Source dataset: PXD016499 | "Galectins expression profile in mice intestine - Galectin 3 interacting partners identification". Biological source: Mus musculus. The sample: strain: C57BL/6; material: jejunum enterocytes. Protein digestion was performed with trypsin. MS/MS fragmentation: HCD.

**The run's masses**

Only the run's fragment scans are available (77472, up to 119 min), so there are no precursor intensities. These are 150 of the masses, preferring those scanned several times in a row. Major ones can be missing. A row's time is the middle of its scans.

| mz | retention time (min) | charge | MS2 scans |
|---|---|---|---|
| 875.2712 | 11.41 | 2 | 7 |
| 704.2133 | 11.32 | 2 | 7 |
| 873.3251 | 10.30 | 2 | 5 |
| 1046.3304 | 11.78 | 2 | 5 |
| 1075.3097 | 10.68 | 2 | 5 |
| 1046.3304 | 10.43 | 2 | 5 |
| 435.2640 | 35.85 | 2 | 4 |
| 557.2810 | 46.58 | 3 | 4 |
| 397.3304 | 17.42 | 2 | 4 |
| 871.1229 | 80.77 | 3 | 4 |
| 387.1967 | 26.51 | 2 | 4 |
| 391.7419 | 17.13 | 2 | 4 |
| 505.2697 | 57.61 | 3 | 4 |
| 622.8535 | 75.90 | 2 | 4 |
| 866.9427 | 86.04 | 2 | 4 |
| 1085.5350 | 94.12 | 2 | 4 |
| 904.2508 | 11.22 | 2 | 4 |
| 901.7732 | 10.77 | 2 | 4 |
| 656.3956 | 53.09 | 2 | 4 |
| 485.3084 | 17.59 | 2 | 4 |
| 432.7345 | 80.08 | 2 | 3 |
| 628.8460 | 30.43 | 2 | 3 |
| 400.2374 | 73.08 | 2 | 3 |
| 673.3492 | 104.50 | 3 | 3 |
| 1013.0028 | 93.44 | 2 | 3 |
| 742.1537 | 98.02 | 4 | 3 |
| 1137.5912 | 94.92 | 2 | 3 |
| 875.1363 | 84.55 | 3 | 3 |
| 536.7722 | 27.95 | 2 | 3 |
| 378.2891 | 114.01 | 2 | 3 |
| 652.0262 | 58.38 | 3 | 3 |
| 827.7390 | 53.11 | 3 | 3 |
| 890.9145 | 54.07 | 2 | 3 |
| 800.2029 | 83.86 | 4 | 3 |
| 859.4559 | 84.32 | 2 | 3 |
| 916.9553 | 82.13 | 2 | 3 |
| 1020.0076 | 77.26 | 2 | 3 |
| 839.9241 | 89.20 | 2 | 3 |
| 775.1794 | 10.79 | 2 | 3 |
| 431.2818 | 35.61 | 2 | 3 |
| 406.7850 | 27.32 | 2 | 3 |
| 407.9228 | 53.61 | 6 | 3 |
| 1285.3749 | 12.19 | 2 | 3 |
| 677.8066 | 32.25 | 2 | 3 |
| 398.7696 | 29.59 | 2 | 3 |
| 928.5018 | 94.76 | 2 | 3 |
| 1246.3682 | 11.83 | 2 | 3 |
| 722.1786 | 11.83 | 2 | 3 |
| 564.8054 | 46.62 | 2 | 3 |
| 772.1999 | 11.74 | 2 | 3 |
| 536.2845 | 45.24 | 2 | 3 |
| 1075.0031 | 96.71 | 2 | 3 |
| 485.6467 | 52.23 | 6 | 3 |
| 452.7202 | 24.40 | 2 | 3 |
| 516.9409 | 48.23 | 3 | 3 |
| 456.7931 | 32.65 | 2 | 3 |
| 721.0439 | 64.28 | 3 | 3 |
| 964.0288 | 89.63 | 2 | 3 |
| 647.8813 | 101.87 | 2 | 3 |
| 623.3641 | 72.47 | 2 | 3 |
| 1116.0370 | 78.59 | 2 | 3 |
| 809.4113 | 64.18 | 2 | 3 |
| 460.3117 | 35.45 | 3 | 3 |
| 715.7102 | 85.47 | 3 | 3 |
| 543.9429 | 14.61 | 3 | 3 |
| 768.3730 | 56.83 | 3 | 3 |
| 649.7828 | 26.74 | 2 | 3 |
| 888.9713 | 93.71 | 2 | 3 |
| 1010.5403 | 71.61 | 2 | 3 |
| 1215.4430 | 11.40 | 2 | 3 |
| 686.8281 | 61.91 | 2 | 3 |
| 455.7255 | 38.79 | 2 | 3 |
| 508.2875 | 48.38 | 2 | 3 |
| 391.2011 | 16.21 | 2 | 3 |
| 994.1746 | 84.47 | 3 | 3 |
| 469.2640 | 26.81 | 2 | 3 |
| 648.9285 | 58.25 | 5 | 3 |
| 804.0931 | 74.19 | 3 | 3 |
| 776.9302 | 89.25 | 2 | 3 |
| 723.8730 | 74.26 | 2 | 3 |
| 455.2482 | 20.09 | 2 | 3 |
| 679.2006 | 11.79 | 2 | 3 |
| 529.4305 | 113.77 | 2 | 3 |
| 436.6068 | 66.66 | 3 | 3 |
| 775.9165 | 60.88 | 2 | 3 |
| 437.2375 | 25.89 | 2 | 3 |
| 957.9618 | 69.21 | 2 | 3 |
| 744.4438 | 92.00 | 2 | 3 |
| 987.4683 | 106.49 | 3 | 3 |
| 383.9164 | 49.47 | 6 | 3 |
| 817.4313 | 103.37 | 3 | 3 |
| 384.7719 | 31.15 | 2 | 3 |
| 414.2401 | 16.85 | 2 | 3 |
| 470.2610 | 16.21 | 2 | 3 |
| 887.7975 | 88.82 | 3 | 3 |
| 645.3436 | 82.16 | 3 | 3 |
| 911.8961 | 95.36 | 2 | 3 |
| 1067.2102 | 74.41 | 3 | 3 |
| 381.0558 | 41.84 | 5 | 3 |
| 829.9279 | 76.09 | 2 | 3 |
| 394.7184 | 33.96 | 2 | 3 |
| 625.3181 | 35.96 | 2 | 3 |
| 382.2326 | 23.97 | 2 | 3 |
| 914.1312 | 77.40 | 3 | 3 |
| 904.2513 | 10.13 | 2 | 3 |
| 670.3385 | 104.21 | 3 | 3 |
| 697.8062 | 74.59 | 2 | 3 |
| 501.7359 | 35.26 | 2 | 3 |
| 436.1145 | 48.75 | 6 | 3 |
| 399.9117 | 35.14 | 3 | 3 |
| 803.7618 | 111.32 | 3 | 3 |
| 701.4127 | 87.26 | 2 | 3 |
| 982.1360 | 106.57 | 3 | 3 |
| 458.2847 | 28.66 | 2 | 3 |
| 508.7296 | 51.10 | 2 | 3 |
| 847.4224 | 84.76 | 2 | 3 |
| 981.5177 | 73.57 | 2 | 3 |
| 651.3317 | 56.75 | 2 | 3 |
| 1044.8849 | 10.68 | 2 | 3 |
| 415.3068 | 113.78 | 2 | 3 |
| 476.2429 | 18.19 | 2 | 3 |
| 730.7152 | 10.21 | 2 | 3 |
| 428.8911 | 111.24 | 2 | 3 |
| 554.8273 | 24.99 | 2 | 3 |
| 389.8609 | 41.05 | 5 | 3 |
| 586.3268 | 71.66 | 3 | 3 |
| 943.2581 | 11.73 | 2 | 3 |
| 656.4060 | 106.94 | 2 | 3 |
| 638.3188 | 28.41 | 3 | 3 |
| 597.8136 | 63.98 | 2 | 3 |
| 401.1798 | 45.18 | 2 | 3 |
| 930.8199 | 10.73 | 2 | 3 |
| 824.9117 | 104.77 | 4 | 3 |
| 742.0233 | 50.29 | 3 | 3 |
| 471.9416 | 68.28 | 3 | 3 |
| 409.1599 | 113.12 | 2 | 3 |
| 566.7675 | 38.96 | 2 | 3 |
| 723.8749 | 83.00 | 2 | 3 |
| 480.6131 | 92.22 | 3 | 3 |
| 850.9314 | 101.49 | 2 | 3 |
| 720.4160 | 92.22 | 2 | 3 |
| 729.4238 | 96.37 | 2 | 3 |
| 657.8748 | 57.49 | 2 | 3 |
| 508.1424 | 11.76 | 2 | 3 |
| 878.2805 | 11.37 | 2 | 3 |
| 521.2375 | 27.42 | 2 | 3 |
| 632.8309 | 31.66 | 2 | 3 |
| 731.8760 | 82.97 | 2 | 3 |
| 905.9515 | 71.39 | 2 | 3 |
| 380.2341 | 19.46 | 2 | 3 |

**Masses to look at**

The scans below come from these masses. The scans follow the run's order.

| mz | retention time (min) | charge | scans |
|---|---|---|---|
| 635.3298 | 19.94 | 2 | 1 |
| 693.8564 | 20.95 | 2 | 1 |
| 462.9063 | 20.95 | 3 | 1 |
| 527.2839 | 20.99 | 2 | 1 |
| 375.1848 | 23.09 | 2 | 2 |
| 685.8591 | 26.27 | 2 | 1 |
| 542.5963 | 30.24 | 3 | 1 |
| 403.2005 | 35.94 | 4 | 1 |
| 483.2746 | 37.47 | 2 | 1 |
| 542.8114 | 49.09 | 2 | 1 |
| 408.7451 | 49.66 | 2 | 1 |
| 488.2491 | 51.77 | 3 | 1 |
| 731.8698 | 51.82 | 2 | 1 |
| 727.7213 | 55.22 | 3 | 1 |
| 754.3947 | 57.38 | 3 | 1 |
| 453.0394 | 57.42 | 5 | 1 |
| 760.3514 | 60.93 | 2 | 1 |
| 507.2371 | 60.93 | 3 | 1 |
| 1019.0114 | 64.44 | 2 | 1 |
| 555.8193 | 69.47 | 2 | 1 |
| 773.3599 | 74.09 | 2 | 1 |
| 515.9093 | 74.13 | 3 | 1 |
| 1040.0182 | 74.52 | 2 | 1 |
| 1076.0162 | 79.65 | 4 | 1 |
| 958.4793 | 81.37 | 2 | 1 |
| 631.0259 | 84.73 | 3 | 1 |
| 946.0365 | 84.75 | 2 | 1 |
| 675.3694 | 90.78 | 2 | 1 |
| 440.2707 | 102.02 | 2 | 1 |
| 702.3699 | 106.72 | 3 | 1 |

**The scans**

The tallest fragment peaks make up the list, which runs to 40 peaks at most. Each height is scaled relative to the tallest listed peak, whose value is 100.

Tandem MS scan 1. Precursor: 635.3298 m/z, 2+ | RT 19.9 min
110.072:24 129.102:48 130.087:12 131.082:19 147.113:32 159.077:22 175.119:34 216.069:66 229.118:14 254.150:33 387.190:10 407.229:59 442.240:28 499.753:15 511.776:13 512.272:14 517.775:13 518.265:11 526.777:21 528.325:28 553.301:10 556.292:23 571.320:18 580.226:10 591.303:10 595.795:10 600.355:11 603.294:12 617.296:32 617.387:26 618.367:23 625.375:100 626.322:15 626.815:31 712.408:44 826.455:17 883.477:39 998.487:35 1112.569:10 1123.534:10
Candidates, best first:
1. GTLDGNSPPQRK | 99%
Annotated peaks:
| m/z | ion |
|---|---|
| 129.102 | y1-H2O |
| 130.087 | y1-NH3 |
| 131.082 | a2 |
| 147.113 | y1 |
| 159.077 | b2 |
| 229.118 | int. LD |
| 254.150 | b3-H2O |
| 387.190 | b4 |
| 442.240 | y8²⁺ |
| 499.753 | y9²⁺ |
| 528.325 | y4 |
| 556.292 | y10²⁺ |
| 625.375 | y5 |
| 626.322 | precursor-H2O²⁺ |
| 626.815 | precursor-NH3²⁺ |
| 712.408 | y6 |
| 826.455 | y7 |
| 883.477 | y8 |
| 998.487 | y9 |
| 1123.534 | b11 |

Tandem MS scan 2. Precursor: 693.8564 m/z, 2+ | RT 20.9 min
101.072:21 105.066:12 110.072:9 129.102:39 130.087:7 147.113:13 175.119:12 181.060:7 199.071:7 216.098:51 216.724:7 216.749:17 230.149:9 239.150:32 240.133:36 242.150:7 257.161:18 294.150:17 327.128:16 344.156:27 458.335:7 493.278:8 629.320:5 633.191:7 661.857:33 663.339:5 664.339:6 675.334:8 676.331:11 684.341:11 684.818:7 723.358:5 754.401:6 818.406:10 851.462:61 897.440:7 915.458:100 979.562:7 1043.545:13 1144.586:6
Candidates, best first:
1. SQQKPPQGIEM[Oxidation]K | 99%
Annotated peaks:
| m/z | ion |
|---|---|
| 101.072 | imm(Q) |
| 129.102 | y1-H2O |
| 130.087 | y1-NH3 |
| 147.113 | y1 |
| 199.071 | b2-NH3 |
| 216.098 | b2 |
| 230.149 | y2-CH4SO |
| 294.150 | y2 |
| 327.128 | b3-NH3 |
| 344.156 | b3 |
| 493.278 | int. PPQGI |
| 661.857 | precursor-CH4SO²⁺ |
| 818.406 | y7 |
| 851.462 | y8-CH4SO |
| 915.458 | y8 |
| 979.562 | y9-CH4SO |
| 1043.545 | y9 |

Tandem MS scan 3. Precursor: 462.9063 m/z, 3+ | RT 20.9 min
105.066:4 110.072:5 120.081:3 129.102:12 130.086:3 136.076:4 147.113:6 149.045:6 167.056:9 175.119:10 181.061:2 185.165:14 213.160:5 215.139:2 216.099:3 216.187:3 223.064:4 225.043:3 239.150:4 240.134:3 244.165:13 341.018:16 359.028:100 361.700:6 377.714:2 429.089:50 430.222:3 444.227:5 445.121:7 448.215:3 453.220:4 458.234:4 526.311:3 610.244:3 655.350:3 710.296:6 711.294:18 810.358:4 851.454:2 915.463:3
The same neutral mass as scan 2, at another charge and at about the same time. The peaks in common include that scan's b2, y1 and y8.
Candidates, best first:
1. SQQKPPQGIEM[Oxidation]K | 90%
Annotated peaks:
| m/z | ion |
|---|---|
| 129.102 | y1-H2O |
| 130.086 | y1-NH3 |
| 147.113 | y1 |
| 216.099 | b2 |
| 458.234 | y8²⁺ |
| 915.463 | y8 |

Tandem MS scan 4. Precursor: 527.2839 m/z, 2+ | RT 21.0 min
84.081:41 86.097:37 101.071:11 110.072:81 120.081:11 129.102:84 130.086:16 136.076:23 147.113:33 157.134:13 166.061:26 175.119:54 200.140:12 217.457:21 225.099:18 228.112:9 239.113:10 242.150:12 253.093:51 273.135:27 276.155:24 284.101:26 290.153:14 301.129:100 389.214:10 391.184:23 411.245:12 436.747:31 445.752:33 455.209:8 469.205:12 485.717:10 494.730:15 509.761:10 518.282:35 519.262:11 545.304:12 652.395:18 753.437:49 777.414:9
Candidates, best first:
1. YHTQIHVR | 99%
Annotated peaks:
| m/z | ion |
|---|---|
| 86.097 | imm(L/I) |
| 101.071 | imm(Q) |
| 110.072 | imm(H) |
| 136.076 | imm(Y) |
| 175.119 | y1 |
| 239.113 | int. HT |
| 242.150 | int. QI |
| 273.135 | a2 |
| 301.129 | b2 |
| 411.245 | y3 |
| 436.747 | y7-H2O²⁺ |
| 445.752 | y7²⁺ |
| 518.282 | precursor-H2O²⁺ |
| 652.395 | y5 |
| 753.437 | y6 |

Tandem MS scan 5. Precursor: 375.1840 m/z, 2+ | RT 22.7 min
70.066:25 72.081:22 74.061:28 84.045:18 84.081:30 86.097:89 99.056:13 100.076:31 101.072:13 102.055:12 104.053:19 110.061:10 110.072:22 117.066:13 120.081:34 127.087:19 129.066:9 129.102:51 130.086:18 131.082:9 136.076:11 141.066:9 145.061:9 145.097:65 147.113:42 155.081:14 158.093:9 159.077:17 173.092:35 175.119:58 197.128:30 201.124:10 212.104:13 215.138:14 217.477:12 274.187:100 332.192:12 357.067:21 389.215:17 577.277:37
Candidates, best first:
1. ATGMDVR | 95%
Annotated peaks:
| m/z | ion |
|---|---|
| 72.081 | imm(V) |
| 74.061 | imm(T) |
| 104.053 | imm(M) |
| 145.097 | a2 |
| 155.081 | b2-H2O |
| 158.093 | y1-NH3 |
| 173.092 | b2 |
| 175.119 | y1 |
| 212.104 | b3-H2O |
| 274.187 | y2 |
| 389.215 | y3 |
| 577.277 | y5 |

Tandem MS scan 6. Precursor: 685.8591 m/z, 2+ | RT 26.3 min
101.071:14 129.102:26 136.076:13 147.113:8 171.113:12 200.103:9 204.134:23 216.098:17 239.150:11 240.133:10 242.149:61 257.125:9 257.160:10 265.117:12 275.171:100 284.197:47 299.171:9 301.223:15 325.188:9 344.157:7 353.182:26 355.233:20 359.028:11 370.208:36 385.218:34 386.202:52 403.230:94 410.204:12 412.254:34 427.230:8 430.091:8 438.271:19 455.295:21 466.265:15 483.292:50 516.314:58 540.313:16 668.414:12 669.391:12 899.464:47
Relative to scan 3, the neutral mass is about 15.99 Da lighter. The peaks in common include that scan's b2 and y1. Shifted by that mass: that scan's y8 to 899.464.
Candidates, best first:
1. SQQKPPQGIEMK | 90%
Annotated peaks:
| m/z | ion |
|---|---|
| 101.071 | imm(Q) |
| 129.102 | y1-H2O |
| 147.113 | y1 |
| 216.098 | b2 |
| 344.157 | b3 |
| 353.182 | y6²⁺ |
| 899.464 | y8 |

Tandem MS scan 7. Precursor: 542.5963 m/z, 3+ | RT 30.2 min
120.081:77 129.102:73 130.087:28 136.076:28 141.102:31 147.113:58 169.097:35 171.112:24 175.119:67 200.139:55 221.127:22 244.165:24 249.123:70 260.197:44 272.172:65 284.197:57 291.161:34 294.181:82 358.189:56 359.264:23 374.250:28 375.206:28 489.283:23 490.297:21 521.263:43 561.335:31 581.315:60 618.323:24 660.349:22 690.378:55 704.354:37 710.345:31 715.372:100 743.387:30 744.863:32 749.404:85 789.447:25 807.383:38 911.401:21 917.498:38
Candidates, best first:
1. M[Oxidation]AFRYPEPEDKAR | 99%
Annotated peaks:
| m/z | ion |
|---|---|
| 120.081 | imm(F) |
| 136.076 | imm(Y) |
| 175.119 | y1 |
| 358.189 | y6²⁺ |
| 374.250 | y3 |
| 489.283 | y4 |
| 521.263 | precursor-CH4SO³⁺ |
| 618.323 | y5 |
| 704.354 | y11²⁺ |
| 715.372 | y6 |
| 911.401 | b7 |

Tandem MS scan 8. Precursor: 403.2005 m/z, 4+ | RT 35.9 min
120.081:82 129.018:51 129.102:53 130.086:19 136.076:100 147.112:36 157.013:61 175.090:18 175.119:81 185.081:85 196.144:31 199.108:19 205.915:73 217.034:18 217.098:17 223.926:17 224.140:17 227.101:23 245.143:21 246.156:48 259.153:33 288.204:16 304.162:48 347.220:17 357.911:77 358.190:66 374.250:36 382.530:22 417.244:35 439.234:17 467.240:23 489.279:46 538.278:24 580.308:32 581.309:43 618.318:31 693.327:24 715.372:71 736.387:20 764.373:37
Against scan 7, the neutral mass is about 15.99 Da lighter. The peaks in common include that scan's y1, y3, y4, y5, y6 and y6²⁺.
Candidates, best first:
1. MAFRYPEPEDKAR | 99%
Annotated peaks:
| m/z | ion |
|---|---|
| 120.081 | imm(F) |
| 136.076 | imm(Y) |
| 175.090 | a2 |
| 175.119 | y1 |
| 245.143 | y4²⁺ |
| 246.156 | y2 |
| 358.190 | y6²⁺ |
| 374.250 | y3 |
| 467.240 | int. FRY |
| 489.279 | y4 |
| 538.278 | int. AFRY |
| 618.318 | y5 |
| 715.372 | y6 |

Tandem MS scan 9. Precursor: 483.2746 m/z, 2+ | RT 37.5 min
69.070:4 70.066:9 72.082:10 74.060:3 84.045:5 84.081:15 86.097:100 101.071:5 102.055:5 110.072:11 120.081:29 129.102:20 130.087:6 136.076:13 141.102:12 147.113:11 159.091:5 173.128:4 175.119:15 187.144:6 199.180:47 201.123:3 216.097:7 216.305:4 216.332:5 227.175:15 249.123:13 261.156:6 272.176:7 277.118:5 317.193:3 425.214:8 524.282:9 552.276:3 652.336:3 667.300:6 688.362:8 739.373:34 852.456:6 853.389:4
Candidates, best first:
1. ILSQVSYR | 99%
Annotated peaks:
| m/z | ion |
|---|---|
| 72.082 | imm(V) |
| 84.045 | imm(Q-NH3) |
| 86.097 | imm(L/I) |
| 101.071 | imm(Q) |
| 136.076 | imm(Y) |
| 173.128 | int. LS-CO |
| 175.119 | y1 |
| 199.180 | a2 |
| 201.123 | int. LS |
| 216.097 | int. SQ |
| 227.175 | b2 |
| 425.214 | y3 |
| 524.282 | y4 |
| 652.336 | y5 |
| 739.373 | y6 |
| 852.456 | y7 |

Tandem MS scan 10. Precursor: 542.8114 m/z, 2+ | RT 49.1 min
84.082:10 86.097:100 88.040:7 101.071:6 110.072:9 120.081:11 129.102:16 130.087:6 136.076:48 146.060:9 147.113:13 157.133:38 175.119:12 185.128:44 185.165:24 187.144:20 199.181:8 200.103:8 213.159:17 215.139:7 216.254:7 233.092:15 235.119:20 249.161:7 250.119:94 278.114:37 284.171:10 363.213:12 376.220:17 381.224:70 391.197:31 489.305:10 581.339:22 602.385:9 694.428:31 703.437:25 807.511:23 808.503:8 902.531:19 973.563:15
Candidates, best first:
1. NYLLSLPHK | 99%
Annotated peaks:
| m/z | ion |
|---|---|
| 84.082 | imm(K-NH3) |
| 86.097 | imm(L/I) |
| 110.072 | imm(H) |
| 129.102 | y1-H2O |
| 130.087 | y1-NH3 |
| 136.076 | imm(Y) |
| 147.113 | y1 |
| 235.119 | int. PH |
| 250.119 | a2 |
| 278.114 | b2 |
| 284.171 | y2 |
| 363.213 | y3-H2O |
| 381.224 | y3 |
| 391.197 | b3 |
| 581.339 | y5 |
| 694.428 | y6 |
| 807.511 | y7 |

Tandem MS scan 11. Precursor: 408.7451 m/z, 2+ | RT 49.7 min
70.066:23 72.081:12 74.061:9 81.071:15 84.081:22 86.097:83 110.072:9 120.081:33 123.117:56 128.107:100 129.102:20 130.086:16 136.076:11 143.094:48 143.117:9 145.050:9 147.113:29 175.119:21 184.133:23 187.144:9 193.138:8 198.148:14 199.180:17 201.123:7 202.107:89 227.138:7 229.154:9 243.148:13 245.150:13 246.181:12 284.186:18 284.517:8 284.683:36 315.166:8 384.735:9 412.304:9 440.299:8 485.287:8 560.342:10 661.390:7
Candidates, best first:
1. [Acetyl]-LTSLNVK | 75%
2. something unlisted | 25%
Annotated peaks:
| m/z | ion |
|---|---|
| 72.081 | imm(V) |
| 74.061 | imm(T) |
| 84.081 | imm(K-NH3) |
| 86.097 | imm(L/I) |
| 128.107 | a1 |
| 129.102 | y1-H2O |
| 130.086 | y1-NH3 |
| 147.113 | y1 |
| 229.154 | a2 |
| 246.181 | y2 |
| 315.166 | int. SLN |
| 560.342 | y5 |
| 661.390 | y6 |

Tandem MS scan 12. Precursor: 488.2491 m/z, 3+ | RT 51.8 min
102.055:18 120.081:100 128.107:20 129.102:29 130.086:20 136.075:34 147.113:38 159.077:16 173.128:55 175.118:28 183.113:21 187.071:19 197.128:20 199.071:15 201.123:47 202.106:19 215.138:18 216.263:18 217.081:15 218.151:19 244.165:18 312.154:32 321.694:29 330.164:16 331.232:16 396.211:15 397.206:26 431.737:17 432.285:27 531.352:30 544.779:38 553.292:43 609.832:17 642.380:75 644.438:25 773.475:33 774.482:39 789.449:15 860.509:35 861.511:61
Candidates, best first:
1. EDIQSVMTEVRR | 90%
Annotated peaks:
| m/z | ion |
|---|---|
| 102.055 | a1 |
| 175.118 | y1 |
| 217.081 | a2 |
| 321.694 | y5-H2O²⁺ |
| 330.164 | a3 |
| 396.211 | y6²⁺ |
| 544.779 | y9-NH3²⁺ |
| 553.292 | y9²⁺ |
| 609.832 | y10²⁺ |
| 642.380 | y5-H2O |
Probably co-isolated: LSEIVTLAK/2 at m/z 487.30, with y1 147.113, b2 201.123, y2 218.151, y3 331.232, y4 432.285, y5 531.352, y6 644.438, y7 773.475, y8 860.509

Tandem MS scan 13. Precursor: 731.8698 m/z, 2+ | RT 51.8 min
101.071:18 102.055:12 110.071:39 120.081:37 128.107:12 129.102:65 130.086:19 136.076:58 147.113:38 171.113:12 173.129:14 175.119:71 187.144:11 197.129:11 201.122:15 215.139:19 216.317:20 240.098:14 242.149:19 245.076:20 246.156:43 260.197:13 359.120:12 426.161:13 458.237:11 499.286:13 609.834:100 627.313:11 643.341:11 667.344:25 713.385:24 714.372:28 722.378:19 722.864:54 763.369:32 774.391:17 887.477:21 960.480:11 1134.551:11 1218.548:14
Candidates, best first:
1. EDIQSVMTEVRR | 90%
Annotated peaks:
| m/z | ion |
|---|---|
| 101.071 | imm(Q) |
| 102.055 | a1 |
| 175.119 | y1 |
| 245.076 | b2 |
| 609.834 | y10²⁺ |
| 643.341 | y5-NH3 |
| 667.344 | y11²⁺ |
| 722.864 | precursor-H2O²⁺ |
| 774.391 | y6-NH3 |
| 960.480 | y8-NH3 |

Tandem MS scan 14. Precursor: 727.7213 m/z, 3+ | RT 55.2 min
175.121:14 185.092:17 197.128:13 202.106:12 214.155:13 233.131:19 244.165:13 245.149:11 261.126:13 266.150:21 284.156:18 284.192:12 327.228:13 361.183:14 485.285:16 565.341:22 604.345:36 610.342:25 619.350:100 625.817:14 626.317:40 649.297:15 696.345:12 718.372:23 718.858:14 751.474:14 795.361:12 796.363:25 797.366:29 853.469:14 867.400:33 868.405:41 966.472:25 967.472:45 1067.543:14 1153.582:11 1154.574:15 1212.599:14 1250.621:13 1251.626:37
Candidates, best first:
1. M[Oxidation]LSQPLKDSDAEVYSIIKK | 60%
2. something unlisted | 40%
Annotated peaks:
| m/z | ion |
|---|---|
| 197.128 | b2-CH4SO |
| 233.131 | a2 |
| 261.126 | b2 |
| 751.474 | y6 |
| 797.366 | b14²⁺ |
| 853.469 | y15²⁺ |
| 1067.543 | b10-CH4SO |

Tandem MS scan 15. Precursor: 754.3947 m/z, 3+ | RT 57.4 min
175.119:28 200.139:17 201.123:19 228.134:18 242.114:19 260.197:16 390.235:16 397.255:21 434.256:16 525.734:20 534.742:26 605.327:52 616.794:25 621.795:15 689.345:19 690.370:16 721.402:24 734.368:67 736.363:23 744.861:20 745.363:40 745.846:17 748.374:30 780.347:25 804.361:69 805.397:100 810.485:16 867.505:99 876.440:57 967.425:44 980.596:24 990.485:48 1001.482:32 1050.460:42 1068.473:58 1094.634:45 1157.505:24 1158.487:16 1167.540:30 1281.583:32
Candidates, best first:
1. GRVNFDDYTVNLGGLKDHIK | 99%
Annotated peaks:
| m/z | ion |
|---|---|
| 200.139 | int. NL-CO |
| 201.123 | int. TV |
| 228.134 | int. NL |
| 260.197 | y2 |
| 397.255 | y3 |
| 434.256 | y8²⁺ |
| 525.734 | b9-H2O²⁺ |
| 534.742 | b9²⁺ |
| 689.345 | b6 |
| 745.846 | b14-H2O²⁺ |
| 804.361 | b7 |
| 810.485 | y7 |
| 867.505 | y8 |
| 967.425 | b8 |
| 980.596 | y9 |
| 1001.482 | b18²⁺ |
| 1050.460 | b9-H2O |
| 1068.473 | b9 |
| 1094.634 | y10 |
| 1167.540 | b10 |
| 1281.583 | b11 |

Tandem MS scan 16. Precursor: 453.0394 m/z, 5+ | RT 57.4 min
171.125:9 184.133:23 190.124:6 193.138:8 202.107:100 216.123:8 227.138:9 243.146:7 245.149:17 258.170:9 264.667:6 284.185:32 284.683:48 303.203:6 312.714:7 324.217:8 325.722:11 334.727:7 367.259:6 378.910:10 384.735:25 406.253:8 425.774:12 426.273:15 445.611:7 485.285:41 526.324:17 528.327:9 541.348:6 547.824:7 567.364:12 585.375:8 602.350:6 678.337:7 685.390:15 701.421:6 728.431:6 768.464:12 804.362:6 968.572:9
Candidates, best first:
1. GRVNFDDYTVNLGGLKDHIK | 60%
2. something unlisted | 40%
Annotated peaks:
| m/z | ion |
|---|---|
| 547.824 | y10²⁺ |
| 804.362 | b7 |

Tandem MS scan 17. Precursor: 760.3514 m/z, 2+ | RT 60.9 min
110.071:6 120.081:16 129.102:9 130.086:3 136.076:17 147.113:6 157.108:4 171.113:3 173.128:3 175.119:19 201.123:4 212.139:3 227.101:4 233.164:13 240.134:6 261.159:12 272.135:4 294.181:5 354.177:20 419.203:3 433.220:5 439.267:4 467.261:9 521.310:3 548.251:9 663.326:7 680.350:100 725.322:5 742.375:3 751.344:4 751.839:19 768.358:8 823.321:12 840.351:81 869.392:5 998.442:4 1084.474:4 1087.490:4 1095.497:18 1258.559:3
Candidates, best first:
1. RFEYEDPFFNR | 99%
Annotated peaks:
| m/z | ion |
|---|---|
| 120.081 | imm(F) |
| 136.076 | imm(Y) |
| 157.108 | y1-H2O |
| 175.119 | y1 |
| 272.135 | y2-NH3 |
| 419.203 | y3-NH3 |
| 433.220 | b3 |
| 663.326 | y5-NH3 |
| 680.350 | y5 |
| 725.322 | b5 |
| 751.344 | precursor-H2O²⁺ |
| 751.839 | precursor-NH3²⁺ |
| 823.321 | b6-NH3 |
| 840.351 | b6 |
| 1084.474 | b8 |
| 1087.490 | y8 |

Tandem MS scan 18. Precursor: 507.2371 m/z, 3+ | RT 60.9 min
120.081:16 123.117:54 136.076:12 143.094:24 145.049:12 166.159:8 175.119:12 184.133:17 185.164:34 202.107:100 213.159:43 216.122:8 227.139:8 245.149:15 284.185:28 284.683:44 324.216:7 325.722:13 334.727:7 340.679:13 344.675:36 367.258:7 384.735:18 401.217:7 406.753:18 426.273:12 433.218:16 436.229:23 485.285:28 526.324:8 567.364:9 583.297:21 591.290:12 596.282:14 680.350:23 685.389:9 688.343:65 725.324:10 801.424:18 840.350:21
Same neutral mass as scan 17, in a different charge state and at about the same time. The peaks in common include scan 17's b3, b5, b6, y1 and y5.
Candidates, best first:
1. RFEYEDPFFNR | 99%
Annotated peaks:
| m/z | ion |
|---|---|
| 120.081 | imm(F) |
| 136.076 | imm(Y) |
| 175.119 | y1 |
| 340.679 | y5²⁺ |
| 433.218 | b3 |
| 436.229 | y3 |
| 583.297 | y4 |
| 596.282 | b4 |
| 680.350 | y5 |
| 725.324 | b5 |
| 840.350 | b6 |

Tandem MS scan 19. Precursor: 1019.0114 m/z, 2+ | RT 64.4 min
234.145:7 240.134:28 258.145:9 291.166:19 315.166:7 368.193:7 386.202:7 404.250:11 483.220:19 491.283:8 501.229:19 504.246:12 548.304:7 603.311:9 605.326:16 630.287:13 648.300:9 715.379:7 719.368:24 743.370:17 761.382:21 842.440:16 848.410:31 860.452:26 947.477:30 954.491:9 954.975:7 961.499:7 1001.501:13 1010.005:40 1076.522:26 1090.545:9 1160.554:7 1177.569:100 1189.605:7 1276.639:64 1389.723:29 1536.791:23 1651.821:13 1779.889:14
Candidates, best first:
1. EKGADFLVTEVENGGSLGSK | 99%
Annotated peaks:
| m/z | ion |
|---|---|
| 234.145 | y2 |
| 240.134 | b2-H2O |
| 258.145 | b2 |
| 291.166 | y3 |
| 315.166 | b3 |
| 368.193 | b4-H2O |
| 386.202 | b4 |
| 404.250 | y4 |
| 483.220 | b5-H2O |
| 491.283 | y5 |
| 501.229 | b5 |
| 548.304 | y6 |
| 605.326 | y7 |
| 630.287 | b6-H2O |
| 648.300 | b6 |
| 719.368 | y8 |
| 743.370 | b7-H2O |
| 761.382 | b7 |
| 842.440 | b8-H2O |
| 848.410 | y9 |
| 860.452 | b8 |
| 947.477 | y10 |
| 954.491 | y19²⁺ |
| 961.499 | b9 |
| 1010.005 | precursor-H2O²⁺ |
| 1076.522 | y11 |
| 1090.545 | b10 |
| 1177.569 | y12 |
| 1189.605 | b11 |
| 1276.639 | y13 |
| 1389.723 | y14 |
| 1536.791 | y15 |
| 1651.821 | y16 |
| 1779.889 | y18 |

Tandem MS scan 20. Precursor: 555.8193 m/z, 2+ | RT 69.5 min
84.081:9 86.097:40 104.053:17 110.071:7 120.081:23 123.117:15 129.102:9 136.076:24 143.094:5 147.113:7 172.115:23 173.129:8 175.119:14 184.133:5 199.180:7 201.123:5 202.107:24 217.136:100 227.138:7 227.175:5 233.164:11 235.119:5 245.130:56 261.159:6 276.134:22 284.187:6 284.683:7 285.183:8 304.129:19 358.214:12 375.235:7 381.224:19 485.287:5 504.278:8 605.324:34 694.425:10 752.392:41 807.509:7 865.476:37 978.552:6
Relative to scan 10, the neutral mass is about 26.02 Da heavier. Recurring here: scan 10's y1, y3, y6 and y7. Moved by the same mass: that scan's b2 to 304.129.
Candidates, best first:
1. [Delta:H(2)C(2)]-NYLLSLPHK | 50%
2. something unlisted | 50%
Annotated peaks:
| m/z | ion |
|---|---|
| 84.081 | imm(K-NH3) |
| 86.097 | imm(L/I) |
| 110.071 | imm(H) |
| 129.102 | y1-H2O |
| 136.076 | imm(Y) |
| 147.113 | y1 |
| 276.134 | a2 |
| 304.129 | b2 |
| 381.224 | y3 |
| 694.425 | y6 |
| 807.509 | y7 |

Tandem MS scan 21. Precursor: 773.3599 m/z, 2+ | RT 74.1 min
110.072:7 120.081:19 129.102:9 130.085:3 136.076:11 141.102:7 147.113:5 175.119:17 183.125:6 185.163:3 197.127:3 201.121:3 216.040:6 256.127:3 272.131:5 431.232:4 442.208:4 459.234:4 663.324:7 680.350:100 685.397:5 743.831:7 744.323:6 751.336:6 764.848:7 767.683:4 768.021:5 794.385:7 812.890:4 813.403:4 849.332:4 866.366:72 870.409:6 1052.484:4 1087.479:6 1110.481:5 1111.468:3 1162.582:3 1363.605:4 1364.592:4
Compared with scan 18, this peptide measures about 26.02 Da heavier. The peaks in common include that scan's y1 and y5. Moved by the same mass: scan 18's b3 to 459.234, b5 to 751.336, b6 to 866.366.
Candidates, best first:
1. [Delta:H(2)C(2)]-RFEYEDPFFNR | 85%
2. something unlisted | 15%
Annotated peaks:
| m/z | ion |
|---|---|
| 120.081 | imm(F) |
| 136.076 | imm(Y) |
| 175.119 | y1 |
| 183.125 | b1 |
| 272.131 | y2-NH3 |
| 431.232 | a3 |
| 442.208 | b3-NH3 |
| 459.234 | b3 |
| 663.324 | y5-NH3 |
| 680.350 | y5 |
| 751.336 | b5 |
| 764.848 | precursor-NH3²⁺ |
| 849.332 | b6-NH3 |
| 866.366 | b6 |
| 1087.479 | y8 |
| 1110.481 | b8 |
| 1363.605 | y10 |

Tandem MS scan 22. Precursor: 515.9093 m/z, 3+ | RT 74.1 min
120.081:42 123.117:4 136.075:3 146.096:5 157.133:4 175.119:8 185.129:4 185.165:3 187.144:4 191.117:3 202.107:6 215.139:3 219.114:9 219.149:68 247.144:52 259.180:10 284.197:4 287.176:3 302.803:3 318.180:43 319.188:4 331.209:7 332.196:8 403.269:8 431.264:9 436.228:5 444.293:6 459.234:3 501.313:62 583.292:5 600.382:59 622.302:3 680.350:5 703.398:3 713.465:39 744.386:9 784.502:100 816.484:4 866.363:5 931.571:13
Candidates, best first: no reliable match

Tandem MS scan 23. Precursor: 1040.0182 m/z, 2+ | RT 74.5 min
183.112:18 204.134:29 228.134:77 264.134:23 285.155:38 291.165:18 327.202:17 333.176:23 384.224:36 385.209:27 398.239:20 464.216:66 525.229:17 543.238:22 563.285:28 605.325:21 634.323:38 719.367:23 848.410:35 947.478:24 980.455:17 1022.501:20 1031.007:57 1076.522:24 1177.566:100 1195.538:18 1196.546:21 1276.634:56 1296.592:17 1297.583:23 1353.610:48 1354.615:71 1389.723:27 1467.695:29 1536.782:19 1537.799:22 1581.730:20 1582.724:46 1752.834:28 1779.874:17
Compared with scan 19, the neutral mass is about 42.01 Da heavier. Shared peaks include that scan's y9, y10, y11, y12, y13, y14, y15 and y18. Moved by the same mass: that scan's b5 to 543.238.
Candidates, best first:
1. [Acetyl]-EKGADFLVTEVENGGSLGSK | 75%
2. something unlisted | 25%
Annotated peaks:
| m/z | ion |
|---|---|
| 291.165 | y3 |
| 525.229 | b5-H2O |
| 543.238 | b5 |
| 605.325 | y7 |
| 719.367 | y8 |
| 848.410 | y9 |
| 947.478 | y10 |
| 1031.007 | precursor-H2O²⁺ |
| 1076.522 | y11 |
| 1177.566 | y12 |
| 1276.634 | y13 |
| 1389.723 | y14 |
| 1536.782 | y15 |
| 1779.874 | y18 |
Probably co-isolated: GAVVGIDLGTTNSC[Carbamidomethyl]VAVMEGK/2 at m/z 1039.52, with y2 204.134, b3 228.134, b4 327.202, y3 333.176, b5 384.224, y4 464.216, y5 563.285, y6 634.323, y9 980.455, y11 1195.538, y12 1296.592, y13 1353.610, y15 1581.730

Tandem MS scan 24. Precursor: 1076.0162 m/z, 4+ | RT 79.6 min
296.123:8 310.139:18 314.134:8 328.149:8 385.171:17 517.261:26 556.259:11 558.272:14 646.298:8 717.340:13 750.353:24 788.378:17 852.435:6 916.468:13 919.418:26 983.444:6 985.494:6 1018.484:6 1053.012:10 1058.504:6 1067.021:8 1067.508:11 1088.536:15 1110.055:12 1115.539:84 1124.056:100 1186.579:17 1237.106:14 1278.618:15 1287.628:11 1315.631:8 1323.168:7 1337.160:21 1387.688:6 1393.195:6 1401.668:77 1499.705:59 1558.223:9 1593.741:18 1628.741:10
Candidates, best first:
1. RDLESLRDYVQSQLQGSEAAPETVEPSEAPVMAAEPTGDK | 90%
Annotated peaks:
| m/z | ion |
|---|---|
| 296.123 | int. EPS-H2O |
| 310.139 | int. PET-H2O |
| 314.134 | int. EPS |
| 328.149 | int. PET |
| 385.171 | int. PSEA |
| 517.261 | y5 |
| 556.259 | int. PETVE |
| 558.272 | y11²⁺ |
| 646.298 | y6 |
| 717.340 | y7 |
| 750.353 | y15²⁺ |
| 788.378 | y8 |
| 852.435 | b14²⁺ |
| 916.468 | b15²⁺ |
| 919.418 | y9 |
| 985.494 | b8 |
| 1018.484 | y10 |
| 1053.012 | b18²⁺ |
| 1088.536 | b19²⁺ |
| 1115.539 | y11 |
| 1124.056 | b20²⁺ |
| 1186.579 | y12 |
| 1237.106 | b22²⁺ |
| 1278.618 | b23-H2O²⁺ |
| 1287.628 | b23²⁺ |
| 1315.631 | y13 |
| 1337.160 | b24²⁺ |
| 1401.668 | b25²⁺ |
| 1499.705 | y15 |
| 1558.223 | b28²⁺ |
| 1593.741 | b29²⁺ |
| 1628.741 | y16 |

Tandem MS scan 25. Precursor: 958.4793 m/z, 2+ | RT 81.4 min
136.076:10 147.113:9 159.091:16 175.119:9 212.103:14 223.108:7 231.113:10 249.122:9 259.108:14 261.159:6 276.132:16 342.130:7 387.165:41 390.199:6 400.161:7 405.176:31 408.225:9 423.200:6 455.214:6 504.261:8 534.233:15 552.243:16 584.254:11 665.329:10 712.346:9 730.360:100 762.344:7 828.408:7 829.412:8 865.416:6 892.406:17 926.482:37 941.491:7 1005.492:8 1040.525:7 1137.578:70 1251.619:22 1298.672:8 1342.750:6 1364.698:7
Candidates, best first:
1. EFQFLNPNPVPEDLEK | 99%
Annotated peaks:
| m/z | ion |
|---|---|
| 147.113 | y1 |
| 212.103 | int. NP |
| 249.122 | a2 |
| 259.108 | b2-H2O |
| 261.159 | int. FL |
| 276.132 | int. FQ |
| 342.130 | int. PED |
| 387.165 | b3-H2O |
| 405.176 | b3 |
| 408.225 | int. PNPV |
| 423.200 | int. FQF |
| 455.214 | int. PEDL |
| 504.261 | y4 |
| 534.233 | b4-H2O |
| 552.243 | b4 |
| 584.254 | int. PEDLE |
| 665.329 | b5 |
| 712.346 | y6-H2O |
| 730.360 | y6 |
| 762.344 | b6-NH3 |
| 926.482 | y8 |
| 1040.525 | y9 |
| 1137.578 | y10 |
| 1251.619 | y11 |
| 1364.698 | y12 |

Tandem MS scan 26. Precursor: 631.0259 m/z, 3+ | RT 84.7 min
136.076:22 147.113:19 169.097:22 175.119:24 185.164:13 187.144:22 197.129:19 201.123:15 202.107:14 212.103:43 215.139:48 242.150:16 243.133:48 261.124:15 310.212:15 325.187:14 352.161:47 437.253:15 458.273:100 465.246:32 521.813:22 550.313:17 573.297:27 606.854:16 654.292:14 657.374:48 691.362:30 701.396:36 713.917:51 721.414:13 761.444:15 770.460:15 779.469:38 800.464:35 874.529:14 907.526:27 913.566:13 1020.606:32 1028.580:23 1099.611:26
Candidates, best first:
1. [Delta:H(2)C(2)]-GGPNIITLADIVKDPVSR | 85%
2. something unlisted | 15%
Annotated peaks:
| m/z | ion |
|---|---|
| 175.119 | y1 |
| 187.144 | int. IT-CO |
| 197.129 | int. PV |
| 212.103 | int. PN |
| 215.139 | int. IT |
| 325.187 | int. PNI |
| 352.161 | b4 |
| 437.253 | a5 |
| 458.273 | y4 |
| 465.246 | b5 |
| 550.313 | y10²⁺ |
| 573.297 | y5 |
| 606.854 | y11²⁺ |
| 657.374 | y12²⁺ |
| 701.396 | y6 |
| 713.917 | y13²⁺ |
| 770.460 | y14²⁺ |
| 800.464 | y7 |
| 1028.580 | y9 |
| 1099.611 | y10 |

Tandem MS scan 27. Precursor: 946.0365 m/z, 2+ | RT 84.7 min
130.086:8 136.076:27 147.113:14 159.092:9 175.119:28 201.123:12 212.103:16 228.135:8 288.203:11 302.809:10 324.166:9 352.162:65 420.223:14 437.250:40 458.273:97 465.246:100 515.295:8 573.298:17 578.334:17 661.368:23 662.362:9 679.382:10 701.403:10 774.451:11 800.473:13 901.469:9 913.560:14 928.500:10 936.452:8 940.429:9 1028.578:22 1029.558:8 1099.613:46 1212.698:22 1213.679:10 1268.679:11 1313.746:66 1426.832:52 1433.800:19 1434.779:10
The same neutral mass as scan 26, in a different charge state and at about the same time. The peaks in common include that scan's b5, y1, y4, y5, y6, y7, y9 and y10.
Candidates, best first:
1. [Delta:H(2)C(2)]-GGPNIITLADIVKDPVSR | 85%
2. something unlisted | 15%
Annotated peaks:
| m/z | ion |
|---|---|
| 175.119 | y1 |
| 212.103 | int. PN |
| 228.135 | int. NI |
| 324.166 | a4 |
| 352.162 | b4 |
| 437.250 | a5 |
| 458.273 | y4 |
| 465.246 | b5 |
| 573.298 | y5 |
| 578.334 | b6 |
| 661.368 | b7-H2O |
| 662.362 | b7-NH3 |
| 679.382 | b7 |
| 701.403 | y6 |
| 774.451 | b8-H2O |
| 800.473 | y7 |
| 913.560 | y8 |
| 1028.578 | y9 |
| 1099.613 | y10 |
| 1212.698 | y11 |
| 1313.746 | y12 |
| 1426.832 | y13 |
| 1433.800 | b14 |

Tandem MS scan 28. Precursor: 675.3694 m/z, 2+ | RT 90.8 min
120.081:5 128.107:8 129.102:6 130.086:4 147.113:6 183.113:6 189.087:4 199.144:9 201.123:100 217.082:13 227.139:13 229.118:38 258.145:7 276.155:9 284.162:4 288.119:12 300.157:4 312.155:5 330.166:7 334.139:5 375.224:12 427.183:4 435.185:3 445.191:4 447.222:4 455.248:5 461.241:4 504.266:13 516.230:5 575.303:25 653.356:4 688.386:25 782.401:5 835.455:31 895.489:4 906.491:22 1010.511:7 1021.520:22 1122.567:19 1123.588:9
Candidates, best first:
1. ALEVEGFKTDIK | 45%
2. something unlisted | 55%
Annotated peaks:
| m/z | ion |
|---|---|
| 120.081 | imm(F) |
| 129.102 | y1-H2O |
| 130.086 | y1-NH3 |
| 147.113 | y1 |
| 375.224 | y3 |
Probably co-isolated: DLTDAFLAEVEK/2 at m/z 675.84, with b2 229.118, y2 276.155, b3 330.166, b4 445.191, y4 504.266, b5 516.230, y5 575.303, y6 688.386, y7 835.455, y8 906.491, y9 1021.520, y10 1122.567

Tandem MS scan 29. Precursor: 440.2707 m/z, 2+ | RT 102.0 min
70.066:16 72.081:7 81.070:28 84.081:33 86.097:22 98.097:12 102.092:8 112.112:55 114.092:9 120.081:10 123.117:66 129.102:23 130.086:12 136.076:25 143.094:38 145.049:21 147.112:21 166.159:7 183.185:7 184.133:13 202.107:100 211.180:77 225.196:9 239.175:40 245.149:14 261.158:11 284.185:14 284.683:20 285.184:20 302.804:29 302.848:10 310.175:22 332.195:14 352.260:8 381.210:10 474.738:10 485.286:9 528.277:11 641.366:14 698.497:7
Candidates, best first: not identified

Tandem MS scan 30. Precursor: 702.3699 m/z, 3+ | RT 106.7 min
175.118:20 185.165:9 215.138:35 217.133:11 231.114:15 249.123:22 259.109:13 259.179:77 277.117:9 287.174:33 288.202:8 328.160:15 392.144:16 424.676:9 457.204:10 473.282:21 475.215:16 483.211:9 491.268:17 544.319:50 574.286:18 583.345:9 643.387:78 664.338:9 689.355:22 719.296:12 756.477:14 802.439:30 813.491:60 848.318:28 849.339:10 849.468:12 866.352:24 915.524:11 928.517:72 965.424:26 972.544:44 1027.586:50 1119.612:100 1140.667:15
Candidates, best first:
1. [Acetyl]-SFDPFTEVIVDGIVANALR | 85%
2. something unlisted | 15%
Annotated peaks:
| m/z | ion |
|---|---|
| 175.118 | y1 |
| 249.123 | a2 |
| 259.109 | b2-H2O |
| 277.117 | b2 |
| 288.202 | y2 |
| 392.144 | b3 |
| 473.282 | y4 |
| 475.215 | int. PFTE |
| 544.319 | y5 |
| 574.286 | int. PFTEV |
| 643.387 | y6 |
| 719.296 | b6-H2O |
| 756.477 | y7 |
| 813.491 | y8 |
| 866.352 | b7 |
| 928.517 | y9 |
| 965.424 | b8 |
| 1027.586 | y10 |
| 1140.667 | y11 |

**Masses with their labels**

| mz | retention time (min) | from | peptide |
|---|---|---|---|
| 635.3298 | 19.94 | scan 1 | GTLDGNSPPQRK |
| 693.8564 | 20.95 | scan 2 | SQQKPPQGIEM[Oxidation]K |
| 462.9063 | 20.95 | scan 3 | SQQKPPQGIEM[Oxidation]K |
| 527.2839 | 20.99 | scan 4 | YHTQIHVR |
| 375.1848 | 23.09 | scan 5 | ATGMDVR |
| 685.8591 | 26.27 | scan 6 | SQQKPPQGIEMK |
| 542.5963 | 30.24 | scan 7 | M[Oxidation]AFRYPEPEDKAR |
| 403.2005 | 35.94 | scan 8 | MAFRYPEPEDKAR |
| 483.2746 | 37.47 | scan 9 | ILSQVSYR |
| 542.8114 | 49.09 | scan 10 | NYLLSLPHK |
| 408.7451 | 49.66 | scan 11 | [Acetyl]-LTSLNVK (uncertain) |
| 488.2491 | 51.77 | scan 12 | EDIQSVMTEVRR |
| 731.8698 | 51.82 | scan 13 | EDIQSVMTEVRR |
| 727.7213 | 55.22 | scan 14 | M[Oxidation]LSQPLKDSDAEVYSIIKK (uncertain) |
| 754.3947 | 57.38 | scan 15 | GRVNFDDYTVNLGGLKDHIK |
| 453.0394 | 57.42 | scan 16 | GRVNFDDYTVNLGGLKDHIK (uncertain) |
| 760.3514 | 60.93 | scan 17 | RFEYEDPFFNR |
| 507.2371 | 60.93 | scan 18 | RFEYEDPFFNR |
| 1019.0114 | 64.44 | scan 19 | EKGADFLVTEVENGGSLGSK |
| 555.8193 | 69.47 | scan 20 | [Delta:H(2)C(2)]-NYLLSLPHK (uncertain) |
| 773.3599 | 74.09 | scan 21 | [Delta:H(2)C(2)]-RFEYEDPFFNR |
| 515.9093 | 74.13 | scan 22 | unlabelled |
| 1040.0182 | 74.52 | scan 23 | [Acetyl]-EKGADFLVTEVENGGSLGSK (uncertain) |
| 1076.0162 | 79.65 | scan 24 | RDLESLRDYVQSQLQGSEAAPETVEPSEAPVMAAEPTGDK |
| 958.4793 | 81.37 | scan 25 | EFQFLNPNPVPEDLEK |
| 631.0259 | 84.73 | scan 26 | [Delta:H(2)C(2)]-GGPNIITLADIVKDPVSR |
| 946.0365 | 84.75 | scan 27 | [Delta:H(2)C(2)]-GGPNIITLADIVKDPVSR |
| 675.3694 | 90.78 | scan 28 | ALEVEGFKTDIK (only a guess) |
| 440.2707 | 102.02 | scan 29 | unlabelled |
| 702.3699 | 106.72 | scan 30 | [Acetyl]-SFDPFTEVIVDGIVANALR |